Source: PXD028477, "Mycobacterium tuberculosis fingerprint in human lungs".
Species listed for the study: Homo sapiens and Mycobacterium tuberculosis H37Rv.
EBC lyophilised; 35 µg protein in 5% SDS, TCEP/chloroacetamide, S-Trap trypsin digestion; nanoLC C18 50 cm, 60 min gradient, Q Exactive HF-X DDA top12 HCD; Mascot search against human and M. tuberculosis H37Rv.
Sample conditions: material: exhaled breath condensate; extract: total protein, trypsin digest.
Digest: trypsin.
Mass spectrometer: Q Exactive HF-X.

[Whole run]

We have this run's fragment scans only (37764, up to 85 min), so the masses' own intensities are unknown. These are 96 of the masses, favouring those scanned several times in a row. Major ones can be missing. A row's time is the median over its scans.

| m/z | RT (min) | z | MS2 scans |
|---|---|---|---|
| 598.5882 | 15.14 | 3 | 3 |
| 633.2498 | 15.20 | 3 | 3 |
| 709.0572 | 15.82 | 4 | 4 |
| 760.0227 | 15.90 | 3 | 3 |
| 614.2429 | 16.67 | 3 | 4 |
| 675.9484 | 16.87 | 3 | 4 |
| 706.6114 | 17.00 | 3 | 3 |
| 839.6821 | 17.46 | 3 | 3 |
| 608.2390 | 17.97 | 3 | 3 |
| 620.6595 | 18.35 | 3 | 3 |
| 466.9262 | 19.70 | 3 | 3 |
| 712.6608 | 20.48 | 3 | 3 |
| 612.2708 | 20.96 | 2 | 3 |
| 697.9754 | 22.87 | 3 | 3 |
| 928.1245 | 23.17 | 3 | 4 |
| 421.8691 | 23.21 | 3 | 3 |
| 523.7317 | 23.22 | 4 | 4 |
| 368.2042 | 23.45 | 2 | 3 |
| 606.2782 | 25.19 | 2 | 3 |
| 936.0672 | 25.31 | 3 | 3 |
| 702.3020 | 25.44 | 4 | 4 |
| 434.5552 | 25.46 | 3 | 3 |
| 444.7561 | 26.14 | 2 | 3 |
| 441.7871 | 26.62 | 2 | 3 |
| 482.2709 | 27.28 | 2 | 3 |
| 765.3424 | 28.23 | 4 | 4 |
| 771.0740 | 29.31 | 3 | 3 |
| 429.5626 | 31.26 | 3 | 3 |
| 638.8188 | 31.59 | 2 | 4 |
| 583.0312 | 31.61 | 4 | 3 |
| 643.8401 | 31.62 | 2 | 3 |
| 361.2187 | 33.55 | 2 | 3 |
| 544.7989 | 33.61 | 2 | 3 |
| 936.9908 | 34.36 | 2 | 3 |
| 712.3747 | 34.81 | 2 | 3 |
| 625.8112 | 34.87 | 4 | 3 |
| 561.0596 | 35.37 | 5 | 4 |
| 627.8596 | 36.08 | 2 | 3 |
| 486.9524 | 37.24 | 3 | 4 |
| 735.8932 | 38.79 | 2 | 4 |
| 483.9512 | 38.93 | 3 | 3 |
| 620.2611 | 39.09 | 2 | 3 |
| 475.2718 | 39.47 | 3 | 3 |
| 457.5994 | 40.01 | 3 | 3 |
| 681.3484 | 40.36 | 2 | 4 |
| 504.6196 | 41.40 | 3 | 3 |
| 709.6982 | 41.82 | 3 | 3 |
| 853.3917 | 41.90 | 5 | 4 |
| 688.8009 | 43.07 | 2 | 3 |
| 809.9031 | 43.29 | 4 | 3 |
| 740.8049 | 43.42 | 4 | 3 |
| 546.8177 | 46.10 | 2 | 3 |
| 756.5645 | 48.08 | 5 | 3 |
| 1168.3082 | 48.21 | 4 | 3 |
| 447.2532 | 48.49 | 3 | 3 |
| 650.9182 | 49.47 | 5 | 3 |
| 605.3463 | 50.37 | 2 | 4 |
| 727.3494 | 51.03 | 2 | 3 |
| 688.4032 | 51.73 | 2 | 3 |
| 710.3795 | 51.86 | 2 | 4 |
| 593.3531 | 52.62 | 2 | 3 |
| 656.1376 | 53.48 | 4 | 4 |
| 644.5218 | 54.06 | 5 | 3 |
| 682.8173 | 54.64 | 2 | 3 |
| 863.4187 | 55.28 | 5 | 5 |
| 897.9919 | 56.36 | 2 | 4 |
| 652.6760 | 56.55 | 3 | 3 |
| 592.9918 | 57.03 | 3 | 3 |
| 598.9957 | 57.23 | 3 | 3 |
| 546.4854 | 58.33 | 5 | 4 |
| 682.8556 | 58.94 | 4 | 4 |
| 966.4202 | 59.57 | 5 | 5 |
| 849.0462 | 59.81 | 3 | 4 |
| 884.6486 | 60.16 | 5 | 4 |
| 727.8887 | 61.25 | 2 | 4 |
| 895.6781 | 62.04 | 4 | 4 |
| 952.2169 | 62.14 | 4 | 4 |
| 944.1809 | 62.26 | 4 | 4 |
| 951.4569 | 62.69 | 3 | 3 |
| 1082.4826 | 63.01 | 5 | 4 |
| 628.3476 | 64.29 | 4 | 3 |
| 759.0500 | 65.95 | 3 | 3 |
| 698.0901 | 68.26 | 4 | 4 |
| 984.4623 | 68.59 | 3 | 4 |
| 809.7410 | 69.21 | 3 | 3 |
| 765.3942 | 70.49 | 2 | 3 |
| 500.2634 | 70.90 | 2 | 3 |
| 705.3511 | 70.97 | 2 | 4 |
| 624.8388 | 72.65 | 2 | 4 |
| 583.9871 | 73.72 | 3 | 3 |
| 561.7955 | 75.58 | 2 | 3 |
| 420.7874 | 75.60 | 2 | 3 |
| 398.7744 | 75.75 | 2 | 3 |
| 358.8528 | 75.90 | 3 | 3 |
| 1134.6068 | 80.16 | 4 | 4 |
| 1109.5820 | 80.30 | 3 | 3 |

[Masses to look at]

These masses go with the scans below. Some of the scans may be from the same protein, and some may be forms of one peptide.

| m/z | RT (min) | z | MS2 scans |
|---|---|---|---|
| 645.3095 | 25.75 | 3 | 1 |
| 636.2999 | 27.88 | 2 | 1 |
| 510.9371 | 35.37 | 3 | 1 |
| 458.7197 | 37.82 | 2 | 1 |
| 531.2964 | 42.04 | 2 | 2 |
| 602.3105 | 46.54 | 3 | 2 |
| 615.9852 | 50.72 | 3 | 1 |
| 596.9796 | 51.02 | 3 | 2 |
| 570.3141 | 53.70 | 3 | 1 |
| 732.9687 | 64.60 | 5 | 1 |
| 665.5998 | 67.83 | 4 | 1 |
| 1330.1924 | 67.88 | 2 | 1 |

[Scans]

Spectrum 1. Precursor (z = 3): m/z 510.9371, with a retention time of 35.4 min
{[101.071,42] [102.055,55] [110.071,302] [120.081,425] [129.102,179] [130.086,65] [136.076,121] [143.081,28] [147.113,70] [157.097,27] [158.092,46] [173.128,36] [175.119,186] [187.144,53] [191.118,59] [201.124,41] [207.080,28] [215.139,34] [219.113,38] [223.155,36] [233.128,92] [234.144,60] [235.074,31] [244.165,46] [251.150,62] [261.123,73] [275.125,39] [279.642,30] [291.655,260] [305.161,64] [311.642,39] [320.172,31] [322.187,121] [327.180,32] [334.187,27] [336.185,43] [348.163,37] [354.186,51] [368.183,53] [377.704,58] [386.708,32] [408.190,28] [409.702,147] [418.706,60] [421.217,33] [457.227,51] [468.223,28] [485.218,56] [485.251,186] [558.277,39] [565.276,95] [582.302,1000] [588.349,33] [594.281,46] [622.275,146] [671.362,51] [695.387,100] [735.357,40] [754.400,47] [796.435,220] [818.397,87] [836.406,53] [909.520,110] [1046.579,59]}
Putative IDs:
1. M(+15.99)SLHHLTIPYFR - firm
Fragment assignments: y4 at 582.302; immonium F at 120.081; immonium H at 110.071; y4 2+ at 291.655; y6 at 796.435; y1 at 175.119; y3 at 485.251; b7-H2O 2+ at 409.702; b5 at 622.275; immonium Y at 136.076; y2 at 322.187; y7 at 909.520; y5 at 695.387; y4-NH3 at 565.276; internal PY-CO at 233.128; b7-H2O at 818.397; internal PY at 261.123; y2-NH3 at 305.161; internal LH at 251.150; b7 2+ at 418.706; y8 at 1046.579; b4 at 485.218; b7 at 836.406; internal LT-CO at 187.144; b6 2+ at 368.183; b6-CH4SO at 671.362; y1-NH3 at 158.092; a5 at 594.281; internal SL at 201.124; b6 at 735.357; internal HH at 275.125; b5-CH4SO at 558.277; b5 2+ at 311.642; b3 at 348.163; internal SL-CO at 173.128; internal LH-CO at 223.155; internal LT at 215.139; b4-CH4SO at 421.217; b2 at 235.074; a2 at 207.080; internal PYF at 408.190; y3-NH3 at 468.223

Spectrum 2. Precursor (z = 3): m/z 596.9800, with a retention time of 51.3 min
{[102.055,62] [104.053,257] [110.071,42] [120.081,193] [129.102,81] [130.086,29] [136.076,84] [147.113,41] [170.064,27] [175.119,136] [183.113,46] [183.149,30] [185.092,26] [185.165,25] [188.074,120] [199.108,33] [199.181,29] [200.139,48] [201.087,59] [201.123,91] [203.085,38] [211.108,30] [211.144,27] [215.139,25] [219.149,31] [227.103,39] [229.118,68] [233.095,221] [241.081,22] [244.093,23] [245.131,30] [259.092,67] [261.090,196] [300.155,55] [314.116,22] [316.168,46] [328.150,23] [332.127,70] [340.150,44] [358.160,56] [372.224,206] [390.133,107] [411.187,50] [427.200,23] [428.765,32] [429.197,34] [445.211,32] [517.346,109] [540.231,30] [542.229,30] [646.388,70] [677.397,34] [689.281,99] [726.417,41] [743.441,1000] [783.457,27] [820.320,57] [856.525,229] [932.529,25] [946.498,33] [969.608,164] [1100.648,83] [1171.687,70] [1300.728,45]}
Putative IDs:
1. MEEVEAMLLPETLKR - firm
Fragment assignments: y6 at 743.441; immonium M at 104.053; y7 at 856.525; a2 at 233.095; y6 2+ at 372.224; b2 at 261.090; y8 at 969.608; y1 at 175.119; y4 at 517.346; b3 at 390.133; b6 at 689.281; internal EV-CO at 201.123; y9 at 1100.648; y10 at 1171.687; internal EAM at 332.127; y5 at 646.388; internal EV at 229.118; internal EE at 259.092; immonium E at 102.055; internal EA at 201.087; b7 at 820.320; internal EEV at 358.160; internal VEA at 300.155; y3-NH3 2+ at 200.139; internal AML at 316.168; y11 at 1300.728; internal EEV-H2O at 340.150; y6-NH3 at 726.417; internal PE at 227.103; internal AM at 203.085; internal EVEA at 429.197; internal PE-CO at 199.108; y7 2+ at 428.765; internal EAML at 445.211; internal EV-H2O at 211.108; internal LP-CO at 183.149; internal ML at 245.131; internal LP at 211.144; internal TL at 215.139; internal PET at 328.150; internal EAM-H2O at 314.116; internal EE-H2O at 241.081

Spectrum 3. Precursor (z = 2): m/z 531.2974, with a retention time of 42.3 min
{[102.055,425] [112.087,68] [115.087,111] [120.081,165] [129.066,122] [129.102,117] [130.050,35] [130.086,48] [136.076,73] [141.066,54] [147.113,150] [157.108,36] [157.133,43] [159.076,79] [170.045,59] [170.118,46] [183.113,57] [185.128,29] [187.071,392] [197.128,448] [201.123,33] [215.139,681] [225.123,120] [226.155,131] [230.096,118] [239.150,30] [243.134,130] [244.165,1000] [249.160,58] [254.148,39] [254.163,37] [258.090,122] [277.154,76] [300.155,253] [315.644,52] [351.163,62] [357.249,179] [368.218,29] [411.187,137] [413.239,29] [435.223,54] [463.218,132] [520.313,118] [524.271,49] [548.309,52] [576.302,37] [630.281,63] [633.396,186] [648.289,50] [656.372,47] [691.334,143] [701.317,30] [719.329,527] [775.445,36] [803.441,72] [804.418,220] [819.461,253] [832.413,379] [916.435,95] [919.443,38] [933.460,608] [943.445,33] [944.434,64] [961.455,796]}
Putative IDs:
1. EIGELYLPK - firm
Fragment assignments: y2 at 244.165; a2 at 215.139; a1 at 102.055; b3 at 300.155; y7 at 819.461; y5 at 633.396; y3 at 357.249; y1 at 147.113; b4-H2O at 411.187; internal GELY at 463.218; y2-H2O at 226.155; b2 at 243.134; b2-H2O at 225.123; y4 at 520.313; y1-H2O at 129.102; immonium Y at 136.076; b5-H2O at 524.271; y1-NH3 at 130.086; internal IGEL at 413.239

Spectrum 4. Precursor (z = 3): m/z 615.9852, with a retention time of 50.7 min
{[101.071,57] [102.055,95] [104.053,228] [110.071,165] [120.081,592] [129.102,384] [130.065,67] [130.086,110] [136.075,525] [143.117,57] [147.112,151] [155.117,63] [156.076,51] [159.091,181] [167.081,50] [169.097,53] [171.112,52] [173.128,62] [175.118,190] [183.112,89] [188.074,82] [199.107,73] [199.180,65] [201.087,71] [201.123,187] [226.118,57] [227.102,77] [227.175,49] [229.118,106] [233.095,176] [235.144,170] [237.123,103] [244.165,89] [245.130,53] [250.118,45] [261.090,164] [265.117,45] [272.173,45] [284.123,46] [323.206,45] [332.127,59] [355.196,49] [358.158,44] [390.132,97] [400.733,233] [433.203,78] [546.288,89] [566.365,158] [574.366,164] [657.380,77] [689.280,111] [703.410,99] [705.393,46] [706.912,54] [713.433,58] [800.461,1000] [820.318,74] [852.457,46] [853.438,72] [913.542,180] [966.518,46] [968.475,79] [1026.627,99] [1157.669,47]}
Relative to scan 2, the neutral mass is about 57.02 Da heavier. Shared peaks include scan 2's b2, b3, b6, b7 and y1. Shifted by that mass, divided by the ion's charge: scan 2's y4 to 574.366, y5 to 703.410, y6 to 800.461, y6 2+ to 400.733, y7 to 913.542.
Putative IDs:
1. MEEVEAMLLPETLK(+57.02)R - fair
Fragment assignments: y6 at 800.461; y6 2+ at 400.733; immonium M at 104.053; y1 at 175.118; y7 at 913.542; a2 at 233.095; b2 at 261.090; y4 at 574.366; b6 at 689.280; y8 at 1026.627; y5 at 703.410; b3 at 390.132; immonium E at 102.055; b7 at 820.318; internal EAM at 332.127; y9 at 1157.669; internal EEV at 358.158

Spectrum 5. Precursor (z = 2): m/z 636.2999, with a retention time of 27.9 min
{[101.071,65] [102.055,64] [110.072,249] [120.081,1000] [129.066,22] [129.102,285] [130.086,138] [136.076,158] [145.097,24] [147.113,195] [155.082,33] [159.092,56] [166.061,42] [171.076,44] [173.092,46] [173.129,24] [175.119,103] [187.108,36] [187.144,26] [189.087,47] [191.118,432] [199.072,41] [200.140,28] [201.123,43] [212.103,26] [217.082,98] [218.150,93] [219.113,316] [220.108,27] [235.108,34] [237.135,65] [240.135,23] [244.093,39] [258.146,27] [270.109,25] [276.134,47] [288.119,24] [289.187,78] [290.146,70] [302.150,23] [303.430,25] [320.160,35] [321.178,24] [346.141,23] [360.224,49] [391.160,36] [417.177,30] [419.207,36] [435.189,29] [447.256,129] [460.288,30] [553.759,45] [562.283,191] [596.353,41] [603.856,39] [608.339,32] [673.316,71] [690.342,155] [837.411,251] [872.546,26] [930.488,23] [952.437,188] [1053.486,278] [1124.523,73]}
Putative IDs:
1. FATDFQDSAAAK - firm
Fragment assignments: immonium F at 120.081; a2 at 191.118; b2 at 219.113; y1-H2O at 129.102; y10 at 1053.486; y8 at 837.411; y1 at 147.113; y6 at 562.283; y9 at 952.437; y7 at 690.342; y1-NH3 at 130.086; y5 at 447.256; internal TD at 217.082; y2 at 218.150; y3 at 289.187; y11 at 1124.523; y7-NH3 at 673.316; immonium Q at 101.071; y4 at 360.224; internal TD-CO at 189.087; internal FQ at 276.134; internal AT at 173.092; y11-H2O 2+ at 553.759; y2-NH3 at 201.123; internal TD-H2O at 199.072; internal QD at 244.093; internal DFQ at 391.160; y8 2+ at 419.207; b3 at 320.160; internal AT-H2O at 155.082; b4-H2O at 417.177; b4 at 435.189; y2-H2O at 200.140; internal ATD-H2O at 270.109; internal AT-CO at 145.097; internal ATD at 288.119; b3-H2O at 302.150

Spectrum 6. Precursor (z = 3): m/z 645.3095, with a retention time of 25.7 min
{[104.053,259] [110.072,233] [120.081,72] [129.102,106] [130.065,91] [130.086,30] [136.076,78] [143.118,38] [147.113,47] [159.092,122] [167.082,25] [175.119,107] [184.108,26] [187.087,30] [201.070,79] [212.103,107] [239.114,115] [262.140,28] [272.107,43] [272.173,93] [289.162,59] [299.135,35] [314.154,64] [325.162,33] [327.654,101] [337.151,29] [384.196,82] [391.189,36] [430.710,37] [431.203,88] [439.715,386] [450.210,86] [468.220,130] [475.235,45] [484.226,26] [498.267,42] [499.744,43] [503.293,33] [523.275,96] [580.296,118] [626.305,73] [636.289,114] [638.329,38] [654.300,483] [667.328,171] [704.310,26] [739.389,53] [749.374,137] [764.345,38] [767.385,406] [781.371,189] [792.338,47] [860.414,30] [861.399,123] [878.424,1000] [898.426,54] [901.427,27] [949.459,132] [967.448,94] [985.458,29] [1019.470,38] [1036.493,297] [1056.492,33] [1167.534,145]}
Putative IDs:
1. HTASAWLMSAPNSGPHNR - firm
Fragment assignments: y8 at 878.424; b6 at 654.300; b7 at 767.385; y8 2+ at 439.715; y10 at 1036.493; immonium M at 104.053; immonium H at 110.072; y7 at 781.371; y6 at 667.328; y11 at 1167.534; b7-H2O at 749.374; y9 at 949.459; b5 at 468.220; y8-NH3 at 861.399; immonium W at 159.092; y5 at 580.296; b2 at 239.114; b6-H2O at 636.289; internal PN at 212.103; y1 at 175.119; b6 2+ at 327.654; y4 at 523.275; b9-H2O at 967.448; y8-NH3 2+ at 431.203; b5-H2O at 450.210; b7 2+ at 384.196; a6 at 626.305; y2 at 289.162; b8 at 898.426; a7 at 739.389; y9 2+ at 475.235; y7-NH3 at 764.345; y10-NH3 at 1019.470; y8-H2O 2+ at 430.710; y7 2+ at 391.189; internal PNS at 299.135; y6-H2O 2+ at 325.162; b10 at 1056.492; y8-H2O at 860.414; b9 at 985.458; y4 2+ at 262.140; b9-H2O 2+ at 484.226; internal PN-CO at 184.108

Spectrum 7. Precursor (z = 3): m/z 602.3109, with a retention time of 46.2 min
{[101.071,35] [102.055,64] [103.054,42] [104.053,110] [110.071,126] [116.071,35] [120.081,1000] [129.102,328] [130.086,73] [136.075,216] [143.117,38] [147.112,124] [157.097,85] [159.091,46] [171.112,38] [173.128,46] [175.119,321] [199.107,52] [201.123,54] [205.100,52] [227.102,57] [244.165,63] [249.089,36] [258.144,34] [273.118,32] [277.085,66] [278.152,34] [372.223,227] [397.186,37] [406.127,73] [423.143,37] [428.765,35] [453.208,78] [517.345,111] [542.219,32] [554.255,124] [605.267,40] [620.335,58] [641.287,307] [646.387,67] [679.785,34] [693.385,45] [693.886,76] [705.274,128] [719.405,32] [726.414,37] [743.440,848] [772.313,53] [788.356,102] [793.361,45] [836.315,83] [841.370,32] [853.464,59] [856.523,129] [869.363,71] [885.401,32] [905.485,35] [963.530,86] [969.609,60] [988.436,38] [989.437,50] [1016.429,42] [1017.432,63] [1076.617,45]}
Against scan 2, this peptide measures about 15.99 Da heavier. Shared peaks include that scan's y1, y4, y5, y6, y6 2+, y7, y7 2+ and y8. Moved by the same mass: that scan's b2 to 277.085, b3 to 406.127, b6 to 705.274, b7 to 836.315.
Putative IDs:
1. M(+15.99)EEVEAMLLPETLKR - firm
Fragment assignments: y6 at 743.440; y1 at 175.119; y6 2+ at 372.223; y7 at 856.523; b6 at 705.274; y4 at 517.345; immonium M at 104.053; b7 at 836.315; b3 at 406.127; y5 at 646.387; b2 at 277.085; immonium E at 102.055; y8 at 969.609; b7-CH4SO at 772.313; y6-NH3 at 726.414; a2 at 249.089; y7 2+ at 428.765; b8-CH4SO at 885.401

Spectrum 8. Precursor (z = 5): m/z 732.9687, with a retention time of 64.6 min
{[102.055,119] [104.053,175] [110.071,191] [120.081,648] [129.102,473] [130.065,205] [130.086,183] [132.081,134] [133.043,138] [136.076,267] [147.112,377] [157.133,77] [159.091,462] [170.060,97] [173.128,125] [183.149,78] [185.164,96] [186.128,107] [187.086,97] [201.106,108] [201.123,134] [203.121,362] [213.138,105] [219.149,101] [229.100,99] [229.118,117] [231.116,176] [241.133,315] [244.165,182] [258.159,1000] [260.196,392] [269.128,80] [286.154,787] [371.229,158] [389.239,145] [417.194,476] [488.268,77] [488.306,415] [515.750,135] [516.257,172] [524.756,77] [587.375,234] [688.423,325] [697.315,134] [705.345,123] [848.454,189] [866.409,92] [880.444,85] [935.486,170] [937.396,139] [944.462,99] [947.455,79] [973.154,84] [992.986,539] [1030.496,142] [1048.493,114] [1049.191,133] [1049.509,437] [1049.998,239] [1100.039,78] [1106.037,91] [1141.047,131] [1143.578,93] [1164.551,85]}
Putative IDs:
1. WVMVPMMSLHHLTIPYFRDEELSC(+57.02)TVVELK - firm
Fragment assignments: a2 at 258.159; b2 at 286.154; immonium F at 120.081; y16 2+ at 992.986; b3 at 417.194; y1-H2O at 129.102; immonium W at 159.091; y4 at 488.306; y2 at 260.196; y1 at 147.112; internal VM-CO at 203.121; y6 at 688.423; immonium Y at 136.076; y5 at 587.375; immonium H at 110.071; y7 at 848.454; y1-NH3 at 130.086; internal VM at 231.116; immonium M at 104.053; b4 at 516.257; y8 at 935.486; y3-H2O at 371.229; y3 at 389.239; immonium C(cam) at 133.043; internal PMMSLH at 697.315; internal SL at 201.123; y26 3+ at 1049.191; internal SL-CO at 173.128; immonium E at 102.055; internal VE at 229.118; internal PM-CO at 201.106; internal PM at 229.100; y15 2+ at 944.462; y24 3+ at 973.154; y18 2+ at 1100.039; a4 at 488.268

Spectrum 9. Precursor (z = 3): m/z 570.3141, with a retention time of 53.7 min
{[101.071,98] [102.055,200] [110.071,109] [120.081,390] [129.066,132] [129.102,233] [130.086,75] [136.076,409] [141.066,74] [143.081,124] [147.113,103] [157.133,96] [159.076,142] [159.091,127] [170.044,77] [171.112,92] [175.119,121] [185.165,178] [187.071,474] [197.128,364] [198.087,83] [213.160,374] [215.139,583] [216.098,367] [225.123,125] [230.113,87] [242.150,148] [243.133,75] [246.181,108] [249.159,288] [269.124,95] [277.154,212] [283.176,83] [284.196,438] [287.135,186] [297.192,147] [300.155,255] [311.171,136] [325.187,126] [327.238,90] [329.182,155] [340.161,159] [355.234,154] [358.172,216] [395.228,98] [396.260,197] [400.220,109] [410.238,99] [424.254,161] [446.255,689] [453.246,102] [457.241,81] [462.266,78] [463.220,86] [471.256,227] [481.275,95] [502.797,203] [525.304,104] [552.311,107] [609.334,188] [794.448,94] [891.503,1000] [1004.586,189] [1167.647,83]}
Relative to scan 3, the neutral mass is about 647.34 Da heavier. Shared peaks include scan 3's b2 and b3. Shifted by that mass: scan 3's y1 to 794.448 (y6 here), y2 to 891.503 (y7 here), y3 to 1004.586 (y8 here), y4 to 1167.647 (y9 here).
Putative IDs:
1. EIGELYLPK(+57.02)FSISR - good
Fragment assignments: y7 at 891.503; y7 2+ at 446.255; a2 at 215.139; immonium Y at 136.076; immonium F at 120.081; b3 at 300.155; y8 2+ at 502.797; a1 at 102.055; internal LPK(+57.02) at 396.260; y8 at 1004.586; y5 at 609.334; b2-H2O at 225.123; y1 at 175.119; y6 at 794.448; internal GELY at 463.220; y9 at 1167.647; y4 at 462.266; b2 at 243.133

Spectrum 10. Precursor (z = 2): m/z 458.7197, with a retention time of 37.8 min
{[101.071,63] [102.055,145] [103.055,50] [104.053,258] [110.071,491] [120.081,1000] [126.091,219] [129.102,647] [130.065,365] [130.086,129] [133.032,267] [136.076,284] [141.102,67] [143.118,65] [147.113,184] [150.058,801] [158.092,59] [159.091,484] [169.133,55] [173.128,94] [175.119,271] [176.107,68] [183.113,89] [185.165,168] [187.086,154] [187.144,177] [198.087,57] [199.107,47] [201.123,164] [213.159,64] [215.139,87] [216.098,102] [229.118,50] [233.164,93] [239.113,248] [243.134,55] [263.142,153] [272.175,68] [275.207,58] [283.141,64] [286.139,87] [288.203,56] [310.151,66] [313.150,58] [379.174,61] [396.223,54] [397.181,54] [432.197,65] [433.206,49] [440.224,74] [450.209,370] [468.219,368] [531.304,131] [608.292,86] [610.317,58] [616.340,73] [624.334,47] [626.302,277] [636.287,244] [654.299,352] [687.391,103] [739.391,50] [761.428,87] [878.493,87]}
Compared with scan 6, the neutral mass is about 1017.48 Da lighter. The peaks in common include that scan's b2, b5 and b6. Moved by the same mass: that scan's y11 to 150.058 (y1 here).
Putative IDs:
1. HTASAWLM - firm
Fragment assignments: y1 at 150.058; immonium H at 110.071; immonium W at 159.091; parent-NH3 2+ at 450.209; b5 at 468.219; b6 at 654.299; a6 at 626.302; immonium M at 104.053; b2 at 239.113; b6-H2O at 636.287; y2 at 263.142; a5 at 440.224; b3 at 310.151; b4-H2O at 379.174; b4 at 397.181

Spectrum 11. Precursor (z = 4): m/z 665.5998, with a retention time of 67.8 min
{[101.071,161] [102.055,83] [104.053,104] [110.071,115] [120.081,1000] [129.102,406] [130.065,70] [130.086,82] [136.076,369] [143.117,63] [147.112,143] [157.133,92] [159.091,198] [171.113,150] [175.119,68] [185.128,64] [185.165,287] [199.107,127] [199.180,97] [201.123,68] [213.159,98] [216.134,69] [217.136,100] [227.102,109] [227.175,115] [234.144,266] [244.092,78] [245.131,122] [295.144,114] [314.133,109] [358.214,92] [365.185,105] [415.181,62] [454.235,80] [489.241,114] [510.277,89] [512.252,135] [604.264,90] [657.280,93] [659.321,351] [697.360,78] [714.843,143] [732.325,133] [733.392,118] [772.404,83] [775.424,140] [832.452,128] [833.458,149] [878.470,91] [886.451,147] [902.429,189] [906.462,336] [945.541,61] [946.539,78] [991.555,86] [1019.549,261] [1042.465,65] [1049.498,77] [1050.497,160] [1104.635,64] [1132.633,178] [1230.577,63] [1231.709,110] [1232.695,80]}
Putative IDs:
1. FNRPFLMIIVPTDTQNIFFMSK - firm
Fragment assignments: immonium F at 120.081; y1-H2O at 129.102; y5 at 659.321; b7 at 906.462; internal IV-CO at 185.165; y2 at 234.144; b8 at 1019.549; b9 at 1132.633; immonium Q at 101.071; internal PT-CO at 171.113; y7 at 886.451; y1 at 147.112; y12 2+ at 714.843; b6 at 775.424; y4 at 512.252; internal PT at 199.107; internal LM at 245.131; internal II at 227.175; internal FF at 295.144; b10 at 1231.709; internal PTD at 314.133; y3 at 365.185; immonium M at 104.053; internal LM-CO at 217.136; internal IV at 213.159; internal II-CO at 199.180; internal PTDTQN at 657.280; internal PFL at 358.214; b15-H2O 2+ at 878.470; b8 2+ at 510.277; a8 at 991.555; y6 at 772.404; y1-NH3 at 130.086; y2-H2O at 216.134; a9 at 1104.635; y10 at 1230.577; internal PTDT at 415.181
Probably mixed in: KVEGTAFVIFGIQDGEQR (3+, m/z 665.35): y1 at 175.119; y4 at 489.241; y5 at 604.264; y6 at 732.325; b8 at 832.452; y8 at 902.429; b9 at 945.541; y9 at 1049.498

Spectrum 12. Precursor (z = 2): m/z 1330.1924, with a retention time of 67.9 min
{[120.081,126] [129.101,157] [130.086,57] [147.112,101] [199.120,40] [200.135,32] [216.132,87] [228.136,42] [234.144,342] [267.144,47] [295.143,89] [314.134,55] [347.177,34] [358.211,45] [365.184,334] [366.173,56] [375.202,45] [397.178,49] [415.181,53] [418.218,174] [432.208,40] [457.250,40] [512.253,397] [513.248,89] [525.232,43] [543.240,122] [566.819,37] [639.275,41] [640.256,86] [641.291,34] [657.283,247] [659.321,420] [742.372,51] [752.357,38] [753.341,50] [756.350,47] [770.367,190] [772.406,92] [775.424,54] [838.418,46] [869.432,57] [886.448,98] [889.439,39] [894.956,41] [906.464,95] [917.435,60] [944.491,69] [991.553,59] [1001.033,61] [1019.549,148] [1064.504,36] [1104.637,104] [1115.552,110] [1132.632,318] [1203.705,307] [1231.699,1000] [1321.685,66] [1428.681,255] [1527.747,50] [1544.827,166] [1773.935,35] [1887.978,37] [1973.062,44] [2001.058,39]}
Same neutral mass as scan 11, at another charge and at about the same time. The peaks in common include scan 11's b10, y1, y2, y3, y4, y5, y6 and y7.
Putative IDs:
1. FNRPFLMIIVPTDTQNIFFMSK - firm
Fragment assignments: b10 at 1231.699; y5 at 659.321; y4 at 512.253; y2 at 234.144; y3 at 365.184; b9 at 1132.632; a10 at 1203.705; y12 at 1428.681; internal PTDTQN at 657.283; b3 at 418.218; b13 at 1544.827; y1-H2O at 129.101; b8 at 1019.549; immonium F at 120.081; internal PTDTQ at 543.240; y9 at 1115.552; a9 at 1104.637; y1 at 147.112; y7 at 886.448; b7 at 906.464; y6 at 772.406; internal FF at 295.143; y2-H2O at 216.132; b16 2+ at 944.491; parent-NH3 2+ at 1321.685; b17 2+ at 1001.033; a8 at 991.553; y1-NH3 at 130.086; internal PTD at 314.134; b6 at 775.424; internal PTDT at 415.181; y13 at 1527.747; internal NIF at 375.202; internal PFL at 358.211; a17 at 1973.062; internal NI at 228.136; b7-NH3 at 889.439; b17 at 2001.058; b16 at 1887.978; b15 at 1773.935; y3-H2O at 347.177

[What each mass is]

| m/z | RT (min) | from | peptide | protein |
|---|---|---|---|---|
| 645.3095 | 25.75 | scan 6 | HTASAWLMSAPNSGPHNR | PGLYRP2 |
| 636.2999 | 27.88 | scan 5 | FATDFQDSAAAK | SERPINA3 |
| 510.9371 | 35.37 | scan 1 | M(+15.99)SLHHLTIPYFR | SERPINA3 |
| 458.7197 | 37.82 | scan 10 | HTASAWLM | PGLYRP2 |
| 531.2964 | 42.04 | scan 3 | EIGELYLPK | SERPINA3 |
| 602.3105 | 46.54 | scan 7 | M(+15.99)EEVEAMLLPETLKR | SERPINA3 |
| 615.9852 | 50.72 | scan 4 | MEEVEAMLLPETLK(+57.02)R (uncertain) | SERPINA3, if the peptide is right |
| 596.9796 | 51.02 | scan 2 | MEEVEAMLLPETLKR | SERPINA3 |
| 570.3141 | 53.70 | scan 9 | EIGELYLPK(+57.02)FSISR | SERPINA3 |
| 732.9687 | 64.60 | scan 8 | WVMVPMMSLHHLTIPYFRDEELSC(+57.02)TVVELK | SERPINA3 |
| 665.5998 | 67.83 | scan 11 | FNRPFLMIIVPTDTQNIFFMSK | SERPINA3 |
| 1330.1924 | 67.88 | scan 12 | FNRPFLMIIVPTDTQNIFFMSK | SERPINA3 |

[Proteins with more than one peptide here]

- Scans 1, 2, 3, 5, 7, 8, 9, 11 and 12: 7 peptides of Alpha-1-antichymotrypsin (SERPINA3, P01011). These scans cover residues 166-177, 238-267, 284-298, 307-320 and 395-416 of its 423 residues. Scan 4 may belong here too.
- Scans 6 and 10: 2 peptides of N-acetylmuramoyl-L-alanine amidase (PGLYRP2, Q96PD5). These scans cover residues 48-65 of its 576 residues.